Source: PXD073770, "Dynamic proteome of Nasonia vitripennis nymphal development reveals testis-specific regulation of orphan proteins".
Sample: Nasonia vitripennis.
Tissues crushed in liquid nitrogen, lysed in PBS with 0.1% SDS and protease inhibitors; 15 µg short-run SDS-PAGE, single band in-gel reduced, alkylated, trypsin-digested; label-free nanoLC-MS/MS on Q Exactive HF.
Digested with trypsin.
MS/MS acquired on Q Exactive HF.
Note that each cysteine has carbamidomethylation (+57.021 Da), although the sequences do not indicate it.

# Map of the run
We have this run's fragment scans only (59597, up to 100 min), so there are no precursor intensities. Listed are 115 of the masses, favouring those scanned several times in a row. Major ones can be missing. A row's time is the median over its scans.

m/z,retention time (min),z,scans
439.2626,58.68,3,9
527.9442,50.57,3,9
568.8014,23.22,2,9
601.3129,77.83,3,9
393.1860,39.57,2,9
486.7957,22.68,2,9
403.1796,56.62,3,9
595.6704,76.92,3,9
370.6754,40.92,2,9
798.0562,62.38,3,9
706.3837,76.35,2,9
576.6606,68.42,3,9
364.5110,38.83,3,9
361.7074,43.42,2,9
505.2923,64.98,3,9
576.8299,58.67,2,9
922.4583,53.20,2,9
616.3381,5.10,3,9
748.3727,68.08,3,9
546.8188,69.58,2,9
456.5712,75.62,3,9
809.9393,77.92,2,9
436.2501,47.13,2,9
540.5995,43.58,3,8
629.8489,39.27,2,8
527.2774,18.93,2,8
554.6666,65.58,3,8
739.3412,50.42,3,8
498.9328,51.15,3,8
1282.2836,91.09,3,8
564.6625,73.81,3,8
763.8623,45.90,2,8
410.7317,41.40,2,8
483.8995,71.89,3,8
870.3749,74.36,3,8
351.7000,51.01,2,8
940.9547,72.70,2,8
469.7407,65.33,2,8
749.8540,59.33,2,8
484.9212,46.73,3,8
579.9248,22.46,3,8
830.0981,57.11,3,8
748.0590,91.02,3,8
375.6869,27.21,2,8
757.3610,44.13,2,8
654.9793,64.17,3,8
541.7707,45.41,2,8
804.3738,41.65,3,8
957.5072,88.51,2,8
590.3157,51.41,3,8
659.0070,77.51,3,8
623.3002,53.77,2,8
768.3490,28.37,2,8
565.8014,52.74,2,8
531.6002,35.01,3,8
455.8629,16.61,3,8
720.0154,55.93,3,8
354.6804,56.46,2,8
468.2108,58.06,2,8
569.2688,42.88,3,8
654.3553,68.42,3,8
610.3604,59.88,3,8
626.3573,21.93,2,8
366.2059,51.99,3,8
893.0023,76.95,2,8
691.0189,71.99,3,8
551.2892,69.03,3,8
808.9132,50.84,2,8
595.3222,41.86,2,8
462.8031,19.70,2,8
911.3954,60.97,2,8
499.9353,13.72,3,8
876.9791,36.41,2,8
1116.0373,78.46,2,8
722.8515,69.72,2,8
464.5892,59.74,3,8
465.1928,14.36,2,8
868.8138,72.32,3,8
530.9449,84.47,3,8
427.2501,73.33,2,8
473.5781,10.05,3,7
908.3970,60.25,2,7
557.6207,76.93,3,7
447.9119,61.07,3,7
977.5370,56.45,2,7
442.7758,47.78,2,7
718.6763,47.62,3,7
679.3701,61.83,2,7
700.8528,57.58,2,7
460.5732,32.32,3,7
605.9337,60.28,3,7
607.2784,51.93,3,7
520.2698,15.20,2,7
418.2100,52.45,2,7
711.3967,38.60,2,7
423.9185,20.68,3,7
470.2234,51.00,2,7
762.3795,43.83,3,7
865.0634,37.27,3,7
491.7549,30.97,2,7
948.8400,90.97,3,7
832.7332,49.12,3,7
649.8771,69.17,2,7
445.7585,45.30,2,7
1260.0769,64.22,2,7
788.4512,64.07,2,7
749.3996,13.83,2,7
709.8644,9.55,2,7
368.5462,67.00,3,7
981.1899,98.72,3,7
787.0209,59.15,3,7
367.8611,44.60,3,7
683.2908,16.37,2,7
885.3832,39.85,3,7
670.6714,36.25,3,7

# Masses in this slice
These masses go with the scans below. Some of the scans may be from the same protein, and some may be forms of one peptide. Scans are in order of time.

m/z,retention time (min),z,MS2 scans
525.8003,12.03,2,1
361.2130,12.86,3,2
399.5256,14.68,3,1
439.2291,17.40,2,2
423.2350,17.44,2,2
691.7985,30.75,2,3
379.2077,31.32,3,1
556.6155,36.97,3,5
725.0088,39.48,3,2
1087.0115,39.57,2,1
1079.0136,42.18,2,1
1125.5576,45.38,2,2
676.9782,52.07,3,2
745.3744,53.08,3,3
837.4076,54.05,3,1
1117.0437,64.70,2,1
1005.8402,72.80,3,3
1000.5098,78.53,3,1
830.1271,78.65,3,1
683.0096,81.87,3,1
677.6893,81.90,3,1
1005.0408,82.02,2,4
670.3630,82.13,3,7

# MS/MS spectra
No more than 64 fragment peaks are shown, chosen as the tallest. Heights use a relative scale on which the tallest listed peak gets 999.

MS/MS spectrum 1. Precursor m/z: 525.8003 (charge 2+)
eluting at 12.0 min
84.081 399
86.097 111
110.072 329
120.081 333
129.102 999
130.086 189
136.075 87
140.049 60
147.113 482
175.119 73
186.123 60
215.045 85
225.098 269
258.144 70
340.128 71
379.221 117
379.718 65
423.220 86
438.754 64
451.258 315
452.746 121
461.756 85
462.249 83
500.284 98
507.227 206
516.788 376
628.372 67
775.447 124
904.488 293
Fragment matches: 147.113 -> y1, 423.220 -> y3, 500.284 -> b4, 628.372 -> b5, 775.447 -> b6, 904.488 -> b7, 452.746 -> b7^2+, 129.102 -> y1-H2O, 130.086 -> y1-NH3, 258.144 -> y2-H2O, 379.221 -> b6-H2O^2+, 379.718 -> b6-NH3^2+, 516.788 -> precursor-H2O^2+, 84.081 -> imm. K-NH3, 86.097 -> imm. L/I, 120.081 -> imm. F
Peptide: RTIEKFEK - 95%
From: Elongation factor 1-alpha (100114226, A0A7M7LUH4)

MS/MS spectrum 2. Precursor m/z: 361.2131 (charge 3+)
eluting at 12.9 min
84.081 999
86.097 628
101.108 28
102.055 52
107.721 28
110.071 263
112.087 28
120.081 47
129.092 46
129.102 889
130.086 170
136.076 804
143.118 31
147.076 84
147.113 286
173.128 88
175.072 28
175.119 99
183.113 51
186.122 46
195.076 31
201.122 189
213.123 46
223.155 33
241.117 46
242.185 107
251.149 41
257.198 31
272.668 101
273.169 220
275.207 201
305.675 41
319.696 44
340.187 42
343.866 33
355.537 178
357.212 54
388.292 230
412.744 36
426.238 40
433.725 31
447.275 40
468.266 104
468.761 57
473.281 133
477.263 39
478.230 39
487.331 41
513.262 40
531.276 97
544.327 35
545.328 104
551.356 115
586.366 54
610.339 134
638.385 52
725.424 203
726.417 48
Fragment matches: 147.113 -> y1, 275.207 -> y2, 388.292 -> y3, 551.356 -> y4, 638.385 -> y5, 319.696 -> y5^2+, 725.424 -> y6, 412.744 -> y7^2+, 477.263 -> y8^2+, 357.212 -> b3, 531.276 -> b5, 468.266 -> b8^2+, 129.102 -> y1-H2O, 130.086 -> y1-NH3, 257.198 -> y2-H2O, 468.761 -> y8-NH3^2+, 241.117 -> b2-NH3, 340.187 -> b3-NH3, 426.238 -> b4-H2O, 513.262 -> b5-H2O, 101.108 -> a1, 355.537 -> precursor-NH3^3+, 147.076 -> internal SS-CO, 175.072 -> internal SS, 242.185 -> internal IK, 84.081 -> imm. K-NH3, 86.097 -> imm. L/I, 102.055 -> imm. E, 136.076 -> imm. Y
Peptide: KEVSSYIKK - 99%
From: Elongation factor 1-alpha (100114226, A0A7M7LUH4)

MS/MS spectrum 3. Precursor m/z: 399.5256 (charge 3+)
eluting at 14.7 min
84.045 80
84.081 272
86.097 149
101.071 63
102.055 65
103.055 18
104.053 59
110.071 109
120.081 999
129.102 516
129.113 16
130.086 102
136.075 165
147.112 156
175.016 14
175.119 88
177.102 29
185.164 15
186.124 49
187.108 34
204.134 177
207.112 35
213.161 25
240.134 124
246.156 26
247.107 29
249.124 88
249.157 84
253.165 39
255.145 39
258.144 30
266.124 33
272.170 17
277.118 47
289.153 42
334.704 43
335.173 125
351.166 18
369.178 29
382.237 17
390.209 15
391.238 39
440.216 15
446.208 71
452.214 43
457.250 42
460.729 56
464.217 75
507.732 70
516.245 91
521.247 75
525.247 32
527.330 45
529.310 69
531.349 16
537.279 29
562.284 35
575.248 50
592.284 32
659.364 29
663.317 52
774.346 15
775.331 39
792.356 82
Fragment matches: 147.112 -> y1, 204.134 -> y2, 335.173 -> y3, 464.217 -> y4, 663.317 -> y6, 792.356 -> y7, 460.729 -> y8^2+, 525.247 -> y9^2+, 277.118 -> b2, 129.102 -> y1-H2O, 130.086 -> y1-NH3, 186.124 -> y2-H2O, 187.108 -> y2-NH3, 446.208 -> y4-H2O, 575.248 -> y5-NH3, 774.346 -> y7-H2O, 775.331 -> y7-NH3, 452.214 -> y8-NH3^2+, 516.245 -> b4-H2O, 249.124 -> a2, 240.134 -> internal EK-H2O, 258.144 -> internal EK, 84.045 -> imm. E-H2O, 84.081 -> imm. K-NH3, 101.071 -> imm. Q, 102.055 -> imm. E, 104.053 -> imm. M, 120.081 -> imm. F
Peptide: FEKEAQEMGK - 99%
From: Elongation factor 1-alpha (100114226, A0A7M7LUH4)

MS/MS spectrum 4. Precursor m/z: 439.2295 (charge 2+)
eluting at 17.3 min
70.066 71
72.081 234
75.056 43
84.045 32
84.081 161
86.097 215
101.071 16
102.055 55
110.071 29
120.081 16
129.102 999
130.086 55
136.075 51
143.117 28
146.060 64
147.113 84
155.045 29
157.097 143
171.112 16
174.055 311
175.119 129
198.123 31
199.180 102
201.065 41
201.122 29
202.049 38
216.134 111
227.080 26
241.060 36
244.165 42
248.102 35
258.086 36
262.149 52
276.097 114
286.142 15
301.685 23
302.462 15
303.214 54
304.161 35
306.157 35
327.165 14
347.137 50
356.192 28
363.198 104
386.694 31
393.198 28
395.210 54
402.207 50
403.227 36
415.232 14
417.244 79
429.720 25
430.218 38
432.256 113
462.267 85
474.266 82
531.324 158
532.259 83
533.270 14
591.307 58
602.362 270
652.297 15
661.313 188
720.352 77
Fragment matches: 147.113 -> y1, 303.214 -> y2, 432.256 -> y3, 531.324 -> y4, 602.362 -> y5, 301.685 -> y5^2+, 276.097 -> b2, 347.137 -> b3, 129.102 -> y1-H2O, 130.086 -> y1-NH3, 415.232 -> y3-NH3, 402.207 -> y6-NH3^2+, 258.086 -> b2-H2O, 248.102 -> a2, 72.081 -> imm. V, 84.045 -> imm. E-H2O, 84.081 -> imm. K-NH3, 102.055 -> imm. E
Peptide: GW[Dioxidation]AVERK - 90%
From: Elongation factor 1-alpha (100114226, A0A7M7LUH4)

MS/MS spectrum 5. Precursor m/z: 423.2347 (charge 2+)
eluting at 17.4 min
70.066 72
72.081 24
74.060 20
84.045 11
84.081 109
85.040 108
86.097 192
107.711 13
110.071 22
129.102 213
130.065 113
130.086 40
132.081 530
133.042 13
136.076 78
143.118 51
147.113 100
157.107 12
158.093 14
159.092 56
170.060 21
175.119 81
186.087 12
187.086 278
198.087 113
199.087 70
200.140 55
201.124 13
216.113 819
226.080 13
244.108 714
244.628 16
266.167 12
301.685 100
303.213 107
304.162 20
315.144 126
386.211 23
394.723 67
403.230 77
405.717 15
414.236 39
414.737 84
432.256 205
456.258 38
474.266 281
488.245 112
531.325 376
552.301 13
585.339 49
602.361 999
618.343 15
Against scan 4, this peptide measures about 31.99 Da lighter. Recurring here: that scan's y1, y2, y3, y4, y5 and y5^2+. Moved by the same mass: scan 4's b2 to 244.108, b3 to 315.144.
Fragment matches: 147.113 -> y1, 303.213 -> y2, 432.256 -> y3, 531.325 -> y4, 266.167 -> y4^2+, 602.361 -> y5, 301.685 -> y5^2+, 394.723 -> y6^2+, 244.108 -> b2, 315.144 -> b3, 129.102 -> y1-H2O, 130.086 -> y1-NH3, 585.339 -> y5-NH3, 386.211 -> y6-NH3^2+, 216.113 -> a2, 456.258 -> internal AVER, 72.081 -> imm. V, 84.045 -> imm. E-H2O, 84.081 -> imm. K-NH3, 159.092 -> imm. W
Peptide: GWAVERK - 99%
From: Elongation factor 1-alpha (100114226, A0A7M7LUH4)

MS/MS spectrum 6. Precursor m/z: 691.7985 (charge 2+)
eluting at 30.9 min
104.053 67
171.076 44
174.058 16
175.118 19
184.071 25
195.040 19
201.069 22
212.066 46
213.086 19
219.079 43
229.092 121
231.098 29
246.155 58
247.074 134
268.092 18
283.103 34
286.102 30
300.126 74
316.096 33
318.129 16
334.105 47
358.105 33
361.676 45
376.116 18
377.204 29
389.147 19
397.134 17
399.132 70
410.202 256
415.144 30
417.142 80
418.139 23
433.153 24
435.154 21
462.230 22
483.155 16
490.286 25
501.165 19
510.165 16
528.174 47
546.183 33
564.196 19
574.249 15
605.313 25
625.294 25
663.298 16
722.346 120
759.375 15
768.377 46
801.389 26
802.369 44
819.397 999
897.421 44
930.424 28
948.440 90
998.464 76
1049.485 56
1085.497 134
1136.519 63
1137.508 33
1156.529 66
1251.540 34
Fragment matches: 175.118 -> y1, 246.155 -> y2, 462.230 -> y4, 625.294 -> y5, 722.346 -> y6, 361.676 -> y6^2+, 819.397 -> y7, 410.202 -> y7^2+, 948.440 -> y8, 1049.485 -> y9, 1136.519 -> y10, 1251.540 -> y11, 247.074 -> b2, 334.105 -> b3, 435.154 -> b4, 564.196 -> b5, 801.389 -> y7-H2O, 802.369 -> y7-NH3, 930.424 -> y8-H2O, 316.096 -> b3-H2O, 417.142 -> b4-H2O, 546.183 -> b5-H2O, 219.079 -> a2, 213.086 -> internal TE-H2O, 231.098 -> internal TE, 318.129 -> internal STE, 433.153 -> internal DSTE, 574.249 -> internal PPYSE, 104.053 -> imm. M
Peptide: MDSTEPPYSEAR - 99%
From: Elongation factor 1-alpha (100114226, A0A7M7LUH4)

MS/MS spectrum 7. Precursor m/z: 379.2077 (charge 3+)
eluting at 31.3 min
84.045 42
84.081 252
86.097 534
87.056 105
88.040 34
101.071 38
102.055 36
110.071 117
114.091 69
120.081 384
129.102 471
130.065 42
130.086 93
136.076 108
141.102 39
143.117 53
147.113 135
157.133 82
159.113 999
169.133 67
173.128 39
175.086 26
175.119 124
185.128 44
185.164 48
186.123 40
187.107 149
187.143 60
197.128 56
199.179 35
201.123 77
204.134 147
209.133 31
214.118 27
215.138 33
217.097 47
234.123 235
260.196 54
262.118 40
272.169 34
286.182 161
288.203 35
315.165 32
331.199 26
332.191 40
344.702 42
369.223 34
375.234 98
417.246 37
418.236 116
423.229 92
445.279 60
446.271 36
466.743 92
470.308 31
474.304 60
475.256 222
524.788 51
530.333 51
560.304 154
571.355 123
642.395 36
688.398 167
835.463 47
Fragment matches: 147.113 -> y1, 204.134 -> y2, 332.191 -> y3, 445.279 -> y4, 560.304 -> y5, 688.398 -> y6, 344.702 -> y6^2+, 835.463 -> y7, 418.236 -> y7^2+, 475.256 -> y8^2+, 524.788 -> y9^2+, 187.107 -> b2, 466.743 -> b8^2+, 129.102 -> y1-H2O, 130.086 -> y1-NH3, 186.123 -> y2-H2O, 315.165 -> y3-NH3, 159.113 -> a2, 214.118 -> internal VN, 234.123 -> internal NF-CO, 262.118 -> internal NF, 84.045 -> imm. Q-NH3, 84.081 -> imm. K-NH3, 86.097 -> imm. L/I, 87.056 -> imm. N, 88.040 -> imm. D, 101.071 -> imm. Q, 120.081 -> imm. F
Peptide: SVNFKDLQGK - 99%
From: a variant or close relative of Elongation factor 1-alpha (100114226, A0A7M7LUH4)

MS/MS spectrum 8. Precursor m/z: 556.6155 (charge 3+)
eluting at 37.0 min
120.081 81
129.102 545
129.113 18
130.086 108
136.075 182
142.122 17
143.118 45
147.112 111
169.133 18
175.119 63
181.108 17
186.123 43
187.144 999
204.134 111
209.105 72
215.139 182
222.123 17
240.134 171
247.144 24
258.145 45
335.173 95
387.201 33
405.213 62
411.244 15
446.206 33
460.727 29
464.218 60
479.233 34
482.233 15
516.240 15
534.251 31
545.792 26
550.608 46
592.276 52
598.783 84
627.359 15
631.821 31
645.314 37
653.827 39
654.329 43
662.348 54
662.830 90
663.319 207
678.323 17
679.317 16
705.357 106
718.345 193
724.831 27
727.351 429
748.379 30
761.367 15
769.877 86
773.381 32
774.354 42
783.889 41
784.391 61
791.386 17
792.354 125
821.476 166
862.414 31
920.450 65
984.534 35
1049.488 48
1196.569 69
Relative to scan 3, this peptide measures about 471.27 Da heavier. The peaks in common include that scan's y1, y2, y3, y4, y6, y7 and y8^2+. Moved by the same mass: that scan's b2 to 748.379 (b6 here).
Fragment matches: 147.112 -> y1, 204.134 -> y2, 335.173 -> y3, 464.218 -> y4, 592.276 -> y5, 663.319 -> y6, 792.354 -> y7, 920.450 -> y8, 460.727 -> y8^2+, 1049.488 -> y9, 1196.569 -> y10, 598.783 -> y10^2+, 662.830 -> y11^2+, 727.351 -> y12^2+, 783.889 -> y13^2+, 215.139 -> b2, 748.379 -> b6, 761.367 -> b13^2+, 129.102 -> y1-H2O, 130.086 -> y1-NH3, 186.123 -> y2-H2O, 446.206 -> y4-H2O, 774.354 -> y7-H2O, 516.240 -> y9-H2O^2+, 653.827 -> y11-H2O^2+, 718.345 -> y12-H2O^2+, 187.144 -> a2, 550.608 -> precursor-H2O^3+, 240.134 -> internal EK-H2O, 258.145 -> internal EK, 387.201 -> internal EKF-H2O, 405.213 -> internal EKF, 534.251 -> internal EKFE, 120.081 -> imm. F, 654.329 -> y11-H2O^2+ isotope, 784.391 -> y13^2+ isotope
Peptide: TIEKFEKEAQEMGK - 99%
From: Elongation factor 1-alpha (100114226, A0A7M7LUH4)

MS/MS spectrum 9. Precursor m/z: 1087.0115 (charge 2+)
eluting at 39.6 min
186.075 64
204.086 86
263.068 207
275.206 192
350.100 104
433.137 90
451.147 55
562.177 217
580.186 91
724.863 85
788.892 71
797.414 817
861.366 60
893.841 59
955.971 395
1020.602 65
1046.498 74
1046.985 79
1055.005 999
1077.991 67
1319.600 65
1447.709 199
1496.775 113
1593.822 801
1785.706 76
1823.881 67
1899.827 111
Fragment matches: 275.206 -> y2, 1496.775 -> y12, 1593.822 -> y13, 797.414 -> y13^2+, 1823.881 -> y15, 955.971 -> y16^2+, 263.068 -> b2, 350.100 -> b3, 451.147 -> b4, 580.186 -> b5, 1785.706 -> b15, 788.892 -> y13-NH3^2+, 433.137 -> b4-H2O, 562.177 -> b5-H2O, 1055.005 -> precursor-CH4SO^2+, 1077.991 -> precursor-H2O^2+
Peptide: M[Oxidation]DSTEPPYSEARFEEIKK - 90%
From: Elongation factor 1-alpha (100114226, A0A7M7LUH4)

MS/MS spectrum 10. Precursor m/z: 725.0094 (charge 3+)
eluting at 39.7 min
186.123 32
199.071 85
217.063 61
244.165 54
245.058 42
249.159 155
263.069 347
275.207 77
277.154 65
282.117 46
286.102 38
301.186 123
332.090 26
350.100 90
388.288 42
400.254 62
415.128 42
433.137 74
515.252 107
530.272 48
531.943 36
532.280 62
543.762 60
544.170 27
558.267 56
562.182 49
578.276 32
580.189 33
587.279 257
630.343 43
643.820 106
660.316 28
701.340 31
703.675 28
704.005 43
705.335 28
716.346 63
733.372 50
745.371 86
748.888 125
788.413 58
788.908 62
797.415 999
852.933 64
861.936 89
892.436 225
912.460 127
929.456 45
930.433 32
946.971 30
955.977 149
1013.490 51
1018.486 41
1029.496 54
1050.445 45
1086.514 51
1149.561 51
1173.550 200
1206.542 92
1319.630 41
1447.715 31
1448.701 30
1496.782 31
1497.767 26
The same neutral mass as scan 9, at another charge and at about the same time. Recurring here: that scan's b2, b3, b5, y2, y12, y13^2+ and y16^2+.
Fragment matches: 275.207 -> y2, 388.288 -> y3, 1496.782 -> y12, 748.888 -> y12^2+, 797.415 -> y13^2+, 861.936 -> y14^2+, 912.460 -> y15^2+, 955.977 -> y16^2+, 1013.490 -> y17^2+, 263.069 -> b2, 350.100 -> b3, 580.189 -> b5, 788.413 -> y13-H2O^2+, 788.908 -> y13-NH3^2+, 852.933 -> y14-H2O^2+, 946.971 -> y16-H2O^2+, 199.071 -> b2-CH4SO, 245.058 -> b2-H2O, 286.102 -> b3-CH4SO, 332.090 -> b3-H2O, 433.137 -> b4-H2O, 562.182 -> b5-H2O, 703.675 -> precursor-CH4SO^3+, 704.005 -> precursor-CH4SO^3+ isotope
Peptide: M[Oxidation]DSTEPPYSEARFEEIKK - 90%
From: Elongation factor 1-alpha (100114226, A0A7M7LUH4)

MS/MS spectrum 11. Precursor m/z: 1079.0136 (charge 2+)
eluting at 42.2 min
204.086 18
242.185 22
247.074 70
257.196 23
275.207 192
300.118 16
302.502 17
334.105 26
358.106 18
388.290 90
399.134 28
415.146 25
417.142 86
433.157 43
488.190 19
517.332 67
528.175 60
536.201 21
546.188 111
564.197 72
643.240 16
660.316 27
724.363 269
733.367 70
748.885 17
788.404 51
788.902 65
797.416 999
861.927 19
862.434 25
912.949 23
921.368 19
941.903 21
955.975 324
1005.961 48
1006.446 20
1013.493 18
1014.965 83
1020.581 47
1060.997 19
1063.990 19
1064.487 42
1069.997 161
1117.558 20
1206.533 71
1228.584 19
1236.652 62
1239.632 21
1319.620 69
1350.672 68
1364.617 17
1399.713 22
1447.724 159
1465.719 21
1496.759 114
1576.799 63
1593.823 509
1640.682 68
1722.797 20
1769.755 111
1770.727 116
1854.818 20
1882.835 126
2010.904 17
Against scan 10, this peptide measures about 15.99 Da lighter. The peaks in common include scan 10's y2, y3, y12, y12^2+, y13^2+, y14^2+, y16^2+ and y17^2+. Moved by the same mass: scan 10's b2 to 247.074, b3 to 334.105, b5 to 564.197.
Fragment matches: 275.207 -> y2, 388.290 -> y3, 517.332 -> y4, 1020.581 -> y8, 1236.652 -> y10, 1399.713 -> y11, 1496.759 -> y12, 748.885 -> y12^2+, 1593.823 -> y13, 797.416 -> y13^2+, 861.927 -> y14^2+, 955.975 -> y16^2+, 1013.493 -> y17^2+, 247.074 -> b2, 334.105 -> b3, 564.197 -> b5, 921.368 -> b8, 1640.682 -> b14, 1882.835 -> b16, 941.903 -> b16^2+, 2010.904 -> b17, 1005.961 -> b17^2+, 257.196 -> y2-H2O, 1576.799 -> y13-NH3, 788.404 -> y13-H2O^2+, 788.902 -> y13-NH3^2+, 417.142 -> b4-H2O, 546.188 -> b5-H2O, 643.240 -> b6-H2O, 536.201 -> a5, 1854.818 -> a16, 1069.997 -> precursor-H2O^2+, 242.185 -> internal IK, 433.157 -> internal DSTE, 862.434 -> y14^2+ isotope
Peptide: MDSTEPPYSEARFEEIKK - 99%
From: Elongation factor 1-alpha (100114226, A0A7M7LUH4)

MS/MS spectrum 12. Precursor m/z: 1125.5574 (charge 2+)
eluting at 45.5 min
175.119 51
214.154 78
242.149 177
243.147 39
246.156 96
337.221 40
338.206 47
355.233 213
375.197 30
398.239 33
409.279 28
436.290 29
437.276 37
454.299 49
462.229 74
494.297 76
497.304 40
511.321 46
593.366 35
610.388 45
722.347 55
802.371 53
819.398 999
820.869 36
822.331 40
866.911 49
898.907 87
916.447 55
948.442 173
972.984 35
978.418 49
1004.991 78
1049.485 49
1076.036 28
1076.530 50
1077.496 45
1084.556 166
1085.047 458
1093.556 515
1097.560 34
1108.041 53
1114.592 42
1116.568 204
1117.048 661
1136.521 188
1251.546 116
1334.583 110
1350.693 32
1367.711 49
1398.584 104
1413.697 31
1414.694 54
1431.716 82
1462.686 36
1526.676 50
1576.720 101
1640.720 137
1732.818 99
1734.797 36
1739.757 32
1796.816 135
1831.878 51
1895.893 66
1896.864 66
Relative to scan 6, the neutral mass is about 867.52 Da heavier. The peaks in common include that scan's y2, y4, y6, y7, y8, y9, y10 and y11. Shifted by that mass: scan 6's b2 to 1114.592 (b10 here), b5 to 1431.716 (b13 here).
Fragment matches: 175.119 -> y1, 246.156 -> y2, 375.197 -> y3, 462.229 -> y4, 722.347 -> y6, 819.398 -> y7, 948.442 -> y8, 1049.485 -> y9, 1136.521 -> y10, 1251.546 -> y11, 1398.584 -> y12, 1526.676 -> y13, 1640.720 -> y14, 820.869 -> y14^2+, 1796.816 -> y16, 898.907 -> y16^2+, 1895.893 -> y17, 1004.991 -> y18^2+, 242.149 -> b2, 355.233 -> b3, 454.299 -> b4, 511.321 -> b5, 610.388 -> b6, 1114.592 -> b10, 1431.716 -> b13, 802.371 -> y7-NH3, 1334.583 -> y12-CH4SO, 1462.686 -> y13-CH4SO, 1576.720 -> y14-CH4SO, 1732.818 -> y16-CH4SO, 866.911 -> y16-CH4SO^2+, 1831.878 -> y17-CH4SO, 972.984 -> y18-CH4SO^2+, 337.221 -> b3-H2O, 338.206 -> b3-NH3, 436.290 -> b4-H2O, 437.276 -> b4-NH3, 494.297 -> b5-NH3, 593.366 -> b6-NH3, 1097.560 -> b10-NH3, 1367.711 -> b13-CH4SO, 1413.697 -> b13-H2O, 1414.694 -> b13-NH3, 214.154 -> a2, 1093.556 -> precursor-CH4SO^2+, 1117.048 -> precursor-NH3^2+, 243.147 -> internal NK
Peptide: QLIVGVNKM[Oxidation]DSTEPPYSEAR - 99%
From: Elongation factor 1-alpha (100114226, A0A7M7LUH4)

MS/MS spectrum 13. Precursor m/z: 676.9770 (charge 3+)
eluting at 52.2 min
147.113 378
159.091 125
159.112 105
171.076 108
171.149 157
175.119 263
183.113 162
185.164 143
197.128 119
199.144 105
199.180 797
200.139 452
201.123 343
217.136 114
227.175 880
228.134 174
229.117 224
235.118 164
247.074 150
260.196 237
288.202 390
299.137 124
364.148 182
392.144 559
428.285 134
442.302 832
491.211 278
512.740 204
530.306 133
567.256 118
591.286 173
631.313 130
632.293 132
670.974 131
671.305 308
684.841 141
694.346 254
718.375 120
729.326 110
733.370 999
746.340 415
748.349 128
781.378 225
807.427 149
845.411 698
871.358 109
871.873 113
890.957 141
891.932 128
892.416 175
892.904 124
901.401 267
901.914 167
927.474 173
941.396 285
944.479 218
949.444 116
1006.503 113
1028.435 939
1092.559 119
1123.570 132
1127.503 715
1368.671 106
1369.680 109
Relative to scan 11, the neutral mass is about 128.10 Da lighter. The peaks in common include that scan's b2. Moved by the same mass, divided by the ion's charge: that scan's y12 to 1368.671 (y11 here), y12^2+ to 684.841 (y11^2+ here), y13^2+ to 733.370 (y12^2+ here), y16^2+ to 891.932 (y15^2+ here), y17^2+ to 949.444 (y16^2+ here).
Fragment matches: 147.113 -> y1, 260.196 -> y2, 1368.671 -> y11, 684.841 -> y11^2+, 733.370 -> y12^2+, 891.932 -> y15^2+, 949.444 -> y16^2+, 247.074 -> b2, 670.974 -> precursor-H2O^3+, 671.305 -> precursor-NH3^3+, 1369.680 -> y11 isotope
Peptide: MDSTEPPYSEARFEEIK - 90%
From: Elongation factor 1-alpha (100114226, A0A7M7LUH4)

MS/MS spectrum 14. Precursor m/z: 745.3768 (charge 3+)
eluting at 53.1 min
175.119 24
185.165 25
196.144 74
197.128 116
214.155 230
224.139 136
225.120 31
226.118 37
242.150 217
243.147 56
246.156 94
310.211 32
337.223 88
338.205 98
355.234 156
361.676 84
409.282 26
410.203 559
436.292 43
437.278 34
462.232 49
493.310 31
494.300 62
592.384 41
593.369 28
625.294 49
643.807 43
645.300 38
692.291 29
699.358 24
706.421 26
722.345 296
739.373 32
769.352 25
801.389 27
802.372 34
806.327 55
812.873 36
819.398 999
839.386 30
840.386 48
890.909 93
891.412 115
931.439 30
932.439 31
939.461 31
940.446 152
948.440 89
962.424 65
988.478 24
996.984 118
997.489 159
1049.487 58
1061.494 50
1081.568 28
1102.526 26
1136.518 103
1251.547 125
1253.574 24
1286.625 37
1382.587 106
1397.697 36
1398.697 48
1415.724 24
Compared with scan 12, the neutral mass is about 15.99 Da lighter. The peaks in common include that scan's y2, y4, y6, y7, y8, y9, y10 and y11. Moved by the same mass, divided by the ion's charge: scan 12's b13 to 1415.724, y12 to 1382.587, y14^2+ to 812.873, y16^2+ to 890.909, y18^2+ to 996.984.
Fragment matches: 175.119 -> y1, 246.156 -> y2, 462.232 -> y4, 625.294 -> y5, 722.345 -> y6, 361.676 -> y6^2+, 819.398 -> y7, 410.203 -> y7^2+, 948.440 -> y8, 1049.487 -> y9, 1136.518 -> y10, 1251.547 -> y11, 1382.587 -> y12, 812.873 -> y14^2+, 890.909 -> y16^2+, 940.446 -> y17^2+, 996.984 -> y18^2+, 242.150 -> b2, 355.234 -> b3, 1415.724 -> b13, 801.389 -> y7-H2O, 802.372 -> y7-NH3, 931.439 -> y17-H2O^2+, 988.478 -> y18-NH3^2+, 224.139 -> b2-H2O, 225.120 -> b2-NH3, 337.223 -> b3-H2O, 338.205 -> b3-NH3, 436.292 -> b4-H2O, 437.278 -> b4-NH3, 493.310 -> b5-H2O, 494.300 -> b5-NH3, 592.384 -> b6-H2O, 593.369 -> b6-NH3, 706.421 -> b7-H2O, 1081.568 -> b10-NH3, 1397.697 -> b13-H2O, 1398.697 -> b13-NH3, 699.358 -> b13-H2O^2+, 214.155 -> a2, 739.373 -> precursor-H2O^3+, 243.147 -> internal NK, 891.412 -> y16^2+ isotope, 997.489 -> y18^2+ isotope
Peptide: QLIVGVNKMDSTEPPYSEAR - 99%
From: Elongation factor 1-alpha (100114226, A0A7M7LUH4)

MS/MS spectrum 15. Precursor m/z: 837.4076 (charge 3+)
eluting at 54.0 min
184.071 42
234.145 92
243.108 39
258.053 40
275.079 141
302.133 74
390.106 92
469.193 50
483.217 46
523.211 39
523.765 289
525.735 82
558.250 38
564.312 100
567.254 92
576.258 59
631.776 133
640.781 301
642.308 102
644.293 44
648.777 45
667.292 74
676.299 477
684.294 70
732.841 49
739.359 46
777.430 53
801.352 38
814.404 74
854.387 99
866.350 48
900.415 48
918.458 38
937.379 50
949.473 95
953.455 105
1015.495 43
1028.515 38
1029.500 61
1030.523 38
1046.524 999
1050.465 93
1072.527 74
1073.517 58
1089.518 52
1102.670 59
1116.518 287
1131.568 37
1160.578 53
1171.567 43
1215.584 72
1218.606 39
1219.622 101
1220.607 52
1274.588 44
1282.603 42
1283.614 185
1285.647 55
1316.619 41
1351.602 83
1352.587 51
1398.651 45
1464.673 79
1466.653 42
Fragment matches: 564.312 -> y5, 777.430 -> y7, 949.473 -> y9, 1046.524 -> y10, 523.765 -> y10^2+, 866.350 -> b7, 937.379 -> b8, 469.193 -> b8^2+, 1050.465 -> b9, 525.735 -> b9^2+, 576.258 -> b10^2+, 640.781 -> b11^2+, 1351.602 -> b12, 676.299 -> b12^2+, 1464.673 -> b13, 732.841 -> b13^2+, 1028.515 -> y10-H2O, 1029.500 -> y10-NH3, 1089.518 -> y20-NH3^2+, 567.254 -> b10-H2O^2+, 631.776 -> b11-H2O^2+, 667.292 -> b12-H2O^2+, 302.133 -> internal TEA, 483.217 -> internal PGDNV
Peptide: SVEM[Oxidation]HHEALTEALPGDNVGFNVK - 90%
From: a variant or close relative of Elongation factor 1-alpha (100114226, A0A7M7LUH4)

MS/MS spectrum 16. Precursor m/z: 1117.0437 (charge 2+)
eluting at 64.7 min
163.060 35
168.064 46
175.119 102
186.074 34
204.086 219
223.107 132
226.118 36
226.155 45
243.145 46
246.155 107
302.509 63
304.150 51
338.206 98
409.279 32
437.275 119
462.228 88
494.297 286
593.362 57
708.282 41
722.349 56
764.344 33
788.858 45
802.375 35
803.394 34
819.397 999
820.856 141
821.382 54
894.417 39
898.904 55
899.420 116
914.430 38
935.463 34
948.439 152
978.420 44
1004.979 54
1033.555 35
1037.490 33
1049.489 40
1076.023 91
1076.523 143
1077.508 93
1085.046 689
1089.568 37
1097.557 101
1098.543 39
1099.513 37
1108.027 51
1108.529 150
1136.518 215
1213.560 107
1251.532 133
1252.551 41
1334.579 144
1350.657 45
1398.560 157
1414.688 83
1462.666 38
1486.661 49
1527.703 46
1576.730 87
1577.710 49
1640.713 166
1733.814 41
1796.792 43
Compared with scan 12, the neutral mass is about 17.03 Da lighter. The peaks in common include scan 12's y10, y11, y12, y14, y14^2+, y16, y16^2+ and y18^2+. Shifted by that mass: that scan's b3 to 338.206, b4 to 437.275, b5 to 494.297, b6 to 593.362, b10 to 1097.557.
Fragment matches: 175.119 -> y1, 246.155 -> y2, 462.228 -> y4, 722.349 -> y6, 819.397 -> y7, 948.439 -> y8, 1049.489 -> y9, 1136.518 -> y10, 1251.532 -> y11, 1398.560 -> y12, 1640.713 -> y14, 820.856 -> y14^2+, 1796.792 -> y16, 898.904 -> y16^2+, 1004.979 -> y18^2+, 338.206 -> b3, 437.275 -> b4, 494.297 -> b5, 593.362 -> b6, 1097.557 -> b10, 1414.688 -> b13, 802.375 -> y7-NH3, 1334.579 -> y12-CH4SO, 1462.666 -> y13-CH4SO, 788.858 -> y14-CH4SO^2+, 409.279 -> a4, 1085.046 -> precursor-CH4SO^2+, 1108.027 -> precursor-H2O^2+, 1108.529 -> precursor-NH3^2+, 243.145 -> internal NK
Peptide: [Gln->pyro-Glu]-QLIVGVNKM[Oxidation]DSTEPPYSEAR - 99%
From: Elongation factor 1-alpha (100114226, A0A7M7LUH4)

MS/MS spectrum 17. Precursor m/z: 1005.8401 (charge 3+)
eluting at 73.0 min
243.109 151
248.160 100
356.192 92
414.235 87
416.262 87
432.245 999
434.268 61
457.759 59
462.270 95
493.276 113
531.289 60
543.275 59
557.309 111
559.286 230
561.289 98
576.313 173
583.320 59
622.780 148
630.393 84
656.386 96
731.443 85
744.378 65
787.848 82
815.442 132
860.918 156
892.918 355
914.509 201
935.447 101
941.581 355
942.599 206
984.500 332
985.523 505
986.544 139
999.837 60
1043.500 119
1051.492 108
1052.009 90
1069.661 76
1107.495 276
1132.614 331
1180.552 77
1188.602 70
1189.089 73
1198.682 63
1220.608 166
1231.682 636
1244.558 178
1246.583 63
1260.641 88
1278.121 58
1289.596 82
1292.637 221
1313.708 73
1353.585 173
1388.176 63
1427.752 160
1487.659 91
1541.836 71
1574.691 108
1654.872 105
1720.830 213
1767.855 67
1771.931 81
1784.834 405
Fragment matches: 248.160 -> y2, 432.245 -> y4, 561.289 -> y5, 935.447 -> y8, 1107.495 -> y10, 1244.558 -> y11, 622.780 -> y11^2+, 1487.659 -> y13, 1574.691 -> y14, 787.848 -> y14^2+, 1784.834 -> y16, 892.918 -> y16^2+, 1220.608 -> y23^2+, 462.270 -> b4, 576.313 -> b5, 815.442 -> b8, 914.509 -> b9, 457.759 -> b9^2+, 493.276 -> b10^2+, 1132.614 -> b11, 1231.682 -> b12, 1292.637 -> b24^2+, 414.235 -> y4-H2O, 543.275 -> y5-H2O, 1043.500 -> y10-CH4SO, 1180.552 -> y11-CH4SO, 1720.830 -> y16-CH4SO, 860.918 -> y16-CH4SO^2+, 1188.602 -> y23-CH4SO^2+, 559.286 -> b5-NH3, 984.500 -> precursor-CH4SO^3+, 999.837 -> precursor-H2O^3+, 557.309 -> internal PAAVAF
Peptide: KIGYNPAAVAFVPISGWHGDNM[Oxidation]LEPSTK - 99%
From: Elongation factor 1-alpha (100114226, A0A7M7LUH4)

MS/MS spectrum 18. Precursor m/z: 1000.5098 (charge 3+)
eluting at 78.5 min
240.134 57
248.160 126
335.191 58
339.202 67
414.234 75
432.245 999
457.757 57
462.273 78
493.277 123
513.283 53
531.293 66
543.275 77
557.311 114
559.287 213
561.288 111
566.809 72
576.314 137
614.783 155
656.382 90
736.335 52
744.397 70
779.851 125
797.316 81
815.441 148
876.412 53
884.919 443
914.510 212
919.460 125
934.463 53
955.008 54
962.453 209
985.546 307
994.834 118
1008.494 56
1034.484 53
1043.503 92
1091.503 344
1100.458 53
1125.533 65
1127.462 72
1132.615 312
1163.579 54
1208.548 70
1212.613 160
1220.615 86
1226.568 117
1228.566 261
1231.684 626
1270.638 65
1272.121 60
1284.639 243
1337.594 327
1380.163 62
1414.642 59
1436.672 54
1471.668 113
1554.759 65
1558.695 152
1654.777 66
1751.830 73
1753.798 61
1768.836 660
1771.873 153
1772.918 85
Relative to scan 17, the neutral mass is about 15.99 Da lighter. The peaks in common include scan 17's b9, b9^2+, b10^2+, b11, b12, y2, y4 and y5. Shifted by that mass, divided by the ion's charge: scan 17's b24^2+ to 1284.639, y8 to 919.460, y10 to 1091.503, y11 to 1228.566, y11^2+ to 614.783.
Fragment matches: 248.160 -> y2, 335.191 -> y3, 432.245 -> y4, 561.288 -> y5, 919.460 -> y8, 1034.484 -> y9, 1091.503 -> y10, 1228.566 -> y11, 614.783 -> y11^2+, 1414.642 -> y12, 1471.668 -> y13, 736.335 -> y13^2+, 1558.695 -> y14, 779.851 -> y14^2+, 1768.836 -> y16, 884.919 -> y16^2+, 934.463 -> y17^2+, 1043.503 -> y19^2+, 1212.613 -> y23^2+, 462.273 -> b4, 576.314 -> b5, 744.397 -> b7, 815.441 -> b8, 914.510 -> b9, 457.757 -> b9^2+, 985.546 -> b10, 493.277 -> b10^2+, 1132.615 -> b11, 566.809 -> b11^2+, 1231.684 -> b12, 955.008 -> b18^2+, 1163.579 -> b22^2+, 1284.639 -> b24^2+, 414.234 -> y4-H2O, 543.275 -> y5-H2O, 876.412 -> y16-NH3^2+, 559.287 -> b5-NH3, 994.834 -> precursor-NH3^3+, 240.134 -> internal PAA, 339.202 -> internal PAAV, 557.311 -> internal PAAVAF
Peptide: KIGYNPAAVAFVPISGWHGDNMLEPSTK - 99%
From: Elongation factor 1-alpha (100114226, A0A7M7LUH4)

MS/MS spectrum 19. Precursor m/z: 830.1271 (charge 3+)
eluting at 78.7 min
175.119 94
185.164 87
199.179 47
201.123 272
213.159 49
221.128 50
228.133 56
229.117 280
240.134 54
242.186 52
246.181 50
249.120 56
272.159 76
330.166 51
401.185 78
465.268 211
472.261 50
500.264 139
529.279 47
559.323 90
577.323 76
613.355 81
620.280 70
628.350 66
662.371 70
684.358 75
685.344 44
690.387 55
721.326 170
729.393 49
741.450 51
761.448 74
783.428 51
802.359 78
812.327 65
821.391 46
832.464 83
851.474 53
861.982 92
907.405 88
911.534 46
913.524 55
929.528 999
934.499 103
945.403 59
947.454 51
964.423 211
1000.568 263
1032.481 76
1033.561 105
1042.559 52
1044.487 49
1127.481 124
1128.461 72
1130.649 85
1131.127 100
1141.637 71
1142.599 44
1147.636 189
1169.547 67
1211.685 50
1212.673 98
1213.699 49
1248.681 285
Fragment matches: 246.181 -> y2, 577.323 -> y5, 761.448 -> y7, 929.528 -> y9, 465.268 -> y9^2+, 1000.568 -> y10, 1147.636 -> y11, 1248.681 -> y12, 229.117 -> b2, 330.166 -> b3, 613.355 -> b6, 741.450 -> b7, 1042.559 -> b10, 1141.637 -> b11, 662.371 -> b13-H2O^2+, 201.123 -> a2, 240.134 -> internal APA, 242.186 -> internal LK, 272.159 -> internal TGI, 401.185 -> internal PGM[Oxidation]V
Peptide: VETGILKPGM[Oxidation]VVTFAPAALTTEVK - 99%
From: a variant or close relative of Elongation factor 1-alpha (100114226, A0A7M7LUH4)
Likely co-fragmented peptide: LVDSPCCIVTSQYGWTANMER [z=3] - 175.119 -> y1, 213.159 -> b2, 620.280 -> y5, 721.326 -> y6, 907.405 -> y7, 964.423 -> y8, 1044.487 -> b9

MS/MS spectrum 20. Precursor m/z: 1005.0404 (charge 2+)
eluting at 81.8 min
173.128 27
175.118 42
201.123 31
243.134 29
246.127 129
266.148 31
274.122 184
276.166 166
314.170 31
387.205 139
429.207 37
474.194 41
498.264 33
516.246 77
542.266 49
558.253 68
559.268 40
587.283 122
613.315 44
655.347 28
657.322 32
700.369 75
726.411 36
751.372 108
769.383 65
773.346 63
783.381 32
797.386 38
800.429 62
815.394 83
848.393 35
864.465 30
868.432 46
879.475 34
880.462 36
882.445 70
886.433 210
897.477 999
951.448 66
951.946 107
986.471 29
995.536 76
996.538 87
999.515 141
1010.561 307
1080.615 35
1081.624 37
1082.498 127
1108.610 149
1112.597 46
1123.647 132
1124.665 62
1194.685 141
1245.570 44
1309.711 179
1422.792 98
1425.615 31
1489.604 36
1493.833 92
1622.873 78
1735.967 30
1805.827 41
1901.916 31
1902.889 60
Fragment matches: 800.429 -> y7, 897.477 -> y8, 1010.561 -> y9, 1123.647 -> y10, 1194.685 -> y11, 1309.711 -> y12, 1422.792 -> y13, 1493.833 -> y14, 1622.873 -> y15, 1735.967 -> y16, 274.122 -> b2, 387.205 -> b3, 516.246 -> b4, 587.283 -> b5, 700.369 -> b6, 815.394 -> b7, 886.433 -> b8, 999.515 -> b9, 1112.597 -> b10, 879.475 -> y8-H2O, 797.386 -> b7-H2O, 246.127 -> a2, 243.134 -> internal IE, 314.170 -> internal IEA
Peptide: CLIEALDAILPPSRPTDK - 99%
From: Elongation factor 1-alpha (100114226, A0A7M7LUH4)

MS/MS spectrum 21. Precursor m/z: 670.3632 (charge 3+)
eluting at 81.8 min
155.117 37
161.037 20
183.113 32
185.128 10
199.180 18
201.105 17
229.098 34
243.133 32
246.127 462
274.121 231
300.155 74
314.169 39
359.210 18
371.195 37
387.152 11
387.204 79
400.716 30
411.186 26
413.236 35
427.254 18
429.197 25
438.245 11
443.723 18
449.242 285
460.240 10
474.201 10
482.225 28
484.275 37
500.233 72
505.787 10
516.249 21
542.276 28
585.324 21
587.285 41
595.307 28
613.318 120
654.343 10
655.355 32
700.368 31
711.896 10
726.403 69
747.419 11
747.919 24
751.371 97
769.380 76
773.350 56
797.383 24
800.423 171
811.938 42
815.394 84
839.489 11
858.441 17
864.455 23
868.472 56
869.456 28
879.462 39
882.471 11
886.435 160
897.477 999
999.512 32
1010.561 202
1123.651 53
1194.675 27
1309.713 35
Same neutral mass as scan 20, in a different charge state and at about the same time. Recurring here: that scan's b8, b9, y7, y8, y9, y10, y11 and y12.
Fragment matches: 460.240 -> y4, 800.423 -> y7, 400.716 -> y7^2+, 897.477 -> y8, 449.242 -> y8^2+, 1010.561 -> y9, 505.787 -> y9^2+, 1123.651 -> y10, 1194.675 -> y11, 1309.713 -> y12, 655.355 -> y12^2+, 711.896 -> y13^2+, 747.419 -> y14^2+, 811.938 -> y15^2+, 868.472 -> y16^2+, 274.121 -> b2, 387.204 -> b3, 516.249 -> b4, 587.285 -> b5, 700.368 -> b6, 815.394 -> b7, 886.435 -> b8, 999.512 -> b9, 879.462 -> y8-H2O, 797.383 -> b7-H2O, 246.127 -> a2, 359.210 -> a3, 858.441 -> a8, 185.128 -> internal AL, 243.133 -> internal IE, 300.155 -> internal ALD, 314.169 -> internal IEA, 371.195 -> internal ALDA, 413.236 -> internal LDAI, 427.254 -> internal LIEA, 429.197 -> internal EALD, 438.245 -> internal PPSR
Peptide: CLIEALDAILPPSRPTDK - 99%
From: Elongation factor 1-alpha (100114226, A0A7M7LUH4)

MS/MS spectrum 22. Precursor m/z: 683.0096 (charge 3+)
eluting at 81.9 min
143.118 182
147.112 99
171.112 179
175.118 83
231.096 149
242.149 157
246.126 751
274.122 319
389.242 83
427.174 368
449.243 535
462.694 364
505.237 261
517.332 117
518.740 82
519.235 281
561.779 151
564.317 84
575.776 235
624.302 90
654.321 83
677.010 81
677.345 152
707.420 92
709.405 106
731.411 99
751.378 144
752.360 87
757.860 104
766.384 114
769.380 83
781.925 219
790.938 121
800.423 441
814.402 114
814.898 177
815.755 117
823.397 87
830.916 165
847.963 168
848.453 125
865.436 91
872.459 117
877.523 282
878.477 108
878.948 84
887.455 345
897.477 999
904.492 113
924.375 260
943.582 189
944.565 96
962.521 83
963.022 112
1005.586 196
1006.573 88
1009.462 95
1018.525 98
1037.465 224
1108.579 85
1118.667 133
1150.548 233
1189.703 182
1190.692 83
Fragment matches: 147.112 -> y1, 800.423 -> y7, 897.477 -> y8, 449.243 -> y8^2+, 766.384 -> y14^2+, 830.916 -> y15^2+, 887.455 -> y16^2+, 274.122 -> b2, 924.375 -> b8, 1037.465 -> b9, 1150.548 -> b10, 878.948 -> y16-NH3^2+, 246.126 -> a2, 1009.462 -> a9, 677.010 -> precursor-H2O^3+, 677.345 -> precursor-NH3^3+, 654.321 -> internal PSRPTD
Peptide: CLIEALDAILPPSRPTDK and a calcium ion in place of two protons (+37.947 Da), position not fixed by the fragments - 40%
From: Elongation factor 1-alpha (100114226, A0A7M7LUH4), if the peptide is right

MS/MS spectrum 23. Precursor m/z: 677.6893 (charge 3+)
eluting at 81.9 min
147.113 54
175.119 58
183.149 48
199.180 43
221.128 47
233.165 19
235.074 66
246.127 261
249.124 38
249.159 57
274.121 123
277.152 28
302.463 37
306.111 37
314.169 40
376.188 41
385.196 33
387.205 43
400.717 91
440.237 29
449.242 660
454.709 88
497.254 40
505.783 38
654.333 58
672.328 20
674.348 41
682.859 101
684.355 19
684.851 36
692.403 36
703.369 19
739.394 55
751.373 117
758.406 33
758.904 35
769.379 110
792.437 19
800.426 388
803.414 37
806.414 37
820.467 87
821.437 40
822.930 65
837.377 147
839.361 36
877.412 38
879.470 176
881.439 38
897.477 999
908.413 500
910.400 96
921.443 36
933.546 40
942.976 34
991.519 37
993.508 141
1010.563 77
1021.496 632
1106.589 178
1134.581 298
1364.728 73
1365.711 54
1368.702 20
Compared with scan 21, this peptide measures about 21.98 Da heavier. Shared peaks include that scan's b2, b3, y7, y7^2+, y8, y8^2+, y9 and y9^2+. Shifted by that mass, divided by the ion's charge: scan 21's b7 to 837.377, b8 to 908.413, b9 to 1021.496, y14^2+ to 758.406, y15^2+ to 822.930.
Fragment matches: 147.113 -> y1, 703.369 -> y6, 800.426 -> y7, 400.717 -> y7^2+, 897.477 -> y8, 449.242 -> y8^2+, 1010.563 -> y9, 505.783 -> y9^2+, 758.406 -> y14^2+, 822.930 -> y15^2+, 879.470 -> y16^2+, 274.121 -> b2, 387.205 -> b3, 837.377 -> b7, 908.413 -> b8, 1021.496 -> b9, 1134.581 -> b10, 942.976 -> b17^2+, 440.237 -> y8-H2O^2+, 246.127 -> a2, 993.508 -> a9, 1106.589 -> a10, 314.169 -> internal IEA, 758.904 -> y14^2+ isotope
Peptide: CLIEALDAILPPSRPTDK + a sodium ion in place of a proton (+21.982 Da) (site open) - 90%
From: Elongation factor 1-alpha (100114226, A0A7M7LUH4)

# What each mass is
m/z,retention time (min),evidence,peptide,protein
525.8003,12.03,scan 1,RTIEKFEK,Elongation factor 1-alpha (A0A7M7LUH4)
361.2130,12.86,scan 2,KEVSSYIKK,Elongation factor 1-alpha (A0A7M7LUH4)
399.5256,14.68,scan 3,FEKEAQEMGK,Elongation factor 1-alpha (A0A7M7LUH4)
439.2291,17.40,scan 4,GW[Dioxidation]AVERK,Elongation factor 1-alpha (A0A7M7LUH4)
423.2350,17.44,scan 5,GWAVERK,Elongation factor 1-alpha (A0A7M7LUH4)
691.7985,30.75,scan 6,MDSTEPPYSEAR,Elongation factor 1-alpha (A0A7M7LUH4)
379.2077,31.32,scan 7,SVNFKDLQGK,a variant or close relative of Elongation factor 1-alpha (A0A7M7LUH4)
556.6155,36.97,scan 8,TIEKFEKEAQEMGK,Elongation factor 1-alpha (A0A7M7LUH4)
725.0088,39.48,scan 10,M[Oxidation]DSTEPPYSEARFEEIKK,Elongation factor 1-alpha (A0A7M7LUH4)
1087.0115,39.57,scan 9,M[Oxidation]DSTEPPYSEARFEEIKK,Elongation factor 1-alpha (A0A7M7LUH4)
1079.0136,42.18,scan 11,MDSTEPPYSEARFEEIKK,Elongation factor 1-alpha (A0A7M7LUH4)
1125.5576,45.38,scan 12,QLIVGVNKM[Oxidation]DSTEPPYSEAR,Elongation factor 1-alpha (A0A7M7LUH4)
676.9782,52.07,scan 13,MDSTEPPYSEARFEEIK,Elongation factor 1-alpha (A0A7M7LUH4)
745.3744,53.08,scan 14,QLIVGVNKMDSTEPPYSEAR,Elongation factor 1-alpha (A0A7M7LUH4)
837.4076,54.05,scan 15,SVEM[Oxidation]HHEALTEALPGDNVGFNVK,a variant or close relative of Elongation factor 1-alpha (A0A7M7LUH4)
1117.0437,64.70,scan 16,[Gln->pyro-Glu]-QLIVGVNKM[Oxidation]DSTEPPYSEAR,Elongation factor 1-alpha (A0A7M7LUH4)
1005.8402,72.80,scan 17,KIGYNPAAVAFVPISGWHGDNM[Oxidation]LEPSTK,Elongation factor 1-alpha (A0A7M7LUH4)
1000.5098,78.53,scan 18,KIGYNPAAVAFVPISGWHGDNMLEPSTK,Elongation factor 1-alpha (A0A7M7LUH4)
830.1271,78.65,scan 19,VETGILKPGM[Oxidation]VVTFAPAALTTEVK,a variant or close relative of Elongation factor 1-alpha (A0A7M7LUH4)
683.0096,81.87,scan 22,"CLIEALDAILPPSRPTDK and a calcium ion in place of two protons (+37.947 Da), position not fixed by the fragments (only a guess)","Elongation factor 1-alpha (A0A7M7LUH4), if the peptide is right"
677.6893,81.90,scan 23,CLIEALDAILPPSRPTDK with a sodium ion in place of a proton (+21.982 Da) (unlocalised),Elongation factor 1-alpha (A0A7M7LUH4)
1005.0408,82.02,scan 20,CLIEALDAILPPSRPTDK,Elongation factor 1-alpha (A0A7M7LUH4)
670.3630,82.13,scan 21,CLIEALDAILPPSRPTDK,Elongation factor 1-alpha (A0A7M7LUH4)

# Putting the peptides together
- Scans 1, 2, 3, 4, 5, 6, 7, 8, 9, 10, 11, 12, 13, 14, 15, 16, 17, 18, 19, 20, 21 and 23: 14 peptides of Elongation factor 1-alpha (100114226, A0A7M7LUH4) or of its close relatives. Scan 22 may belong here too.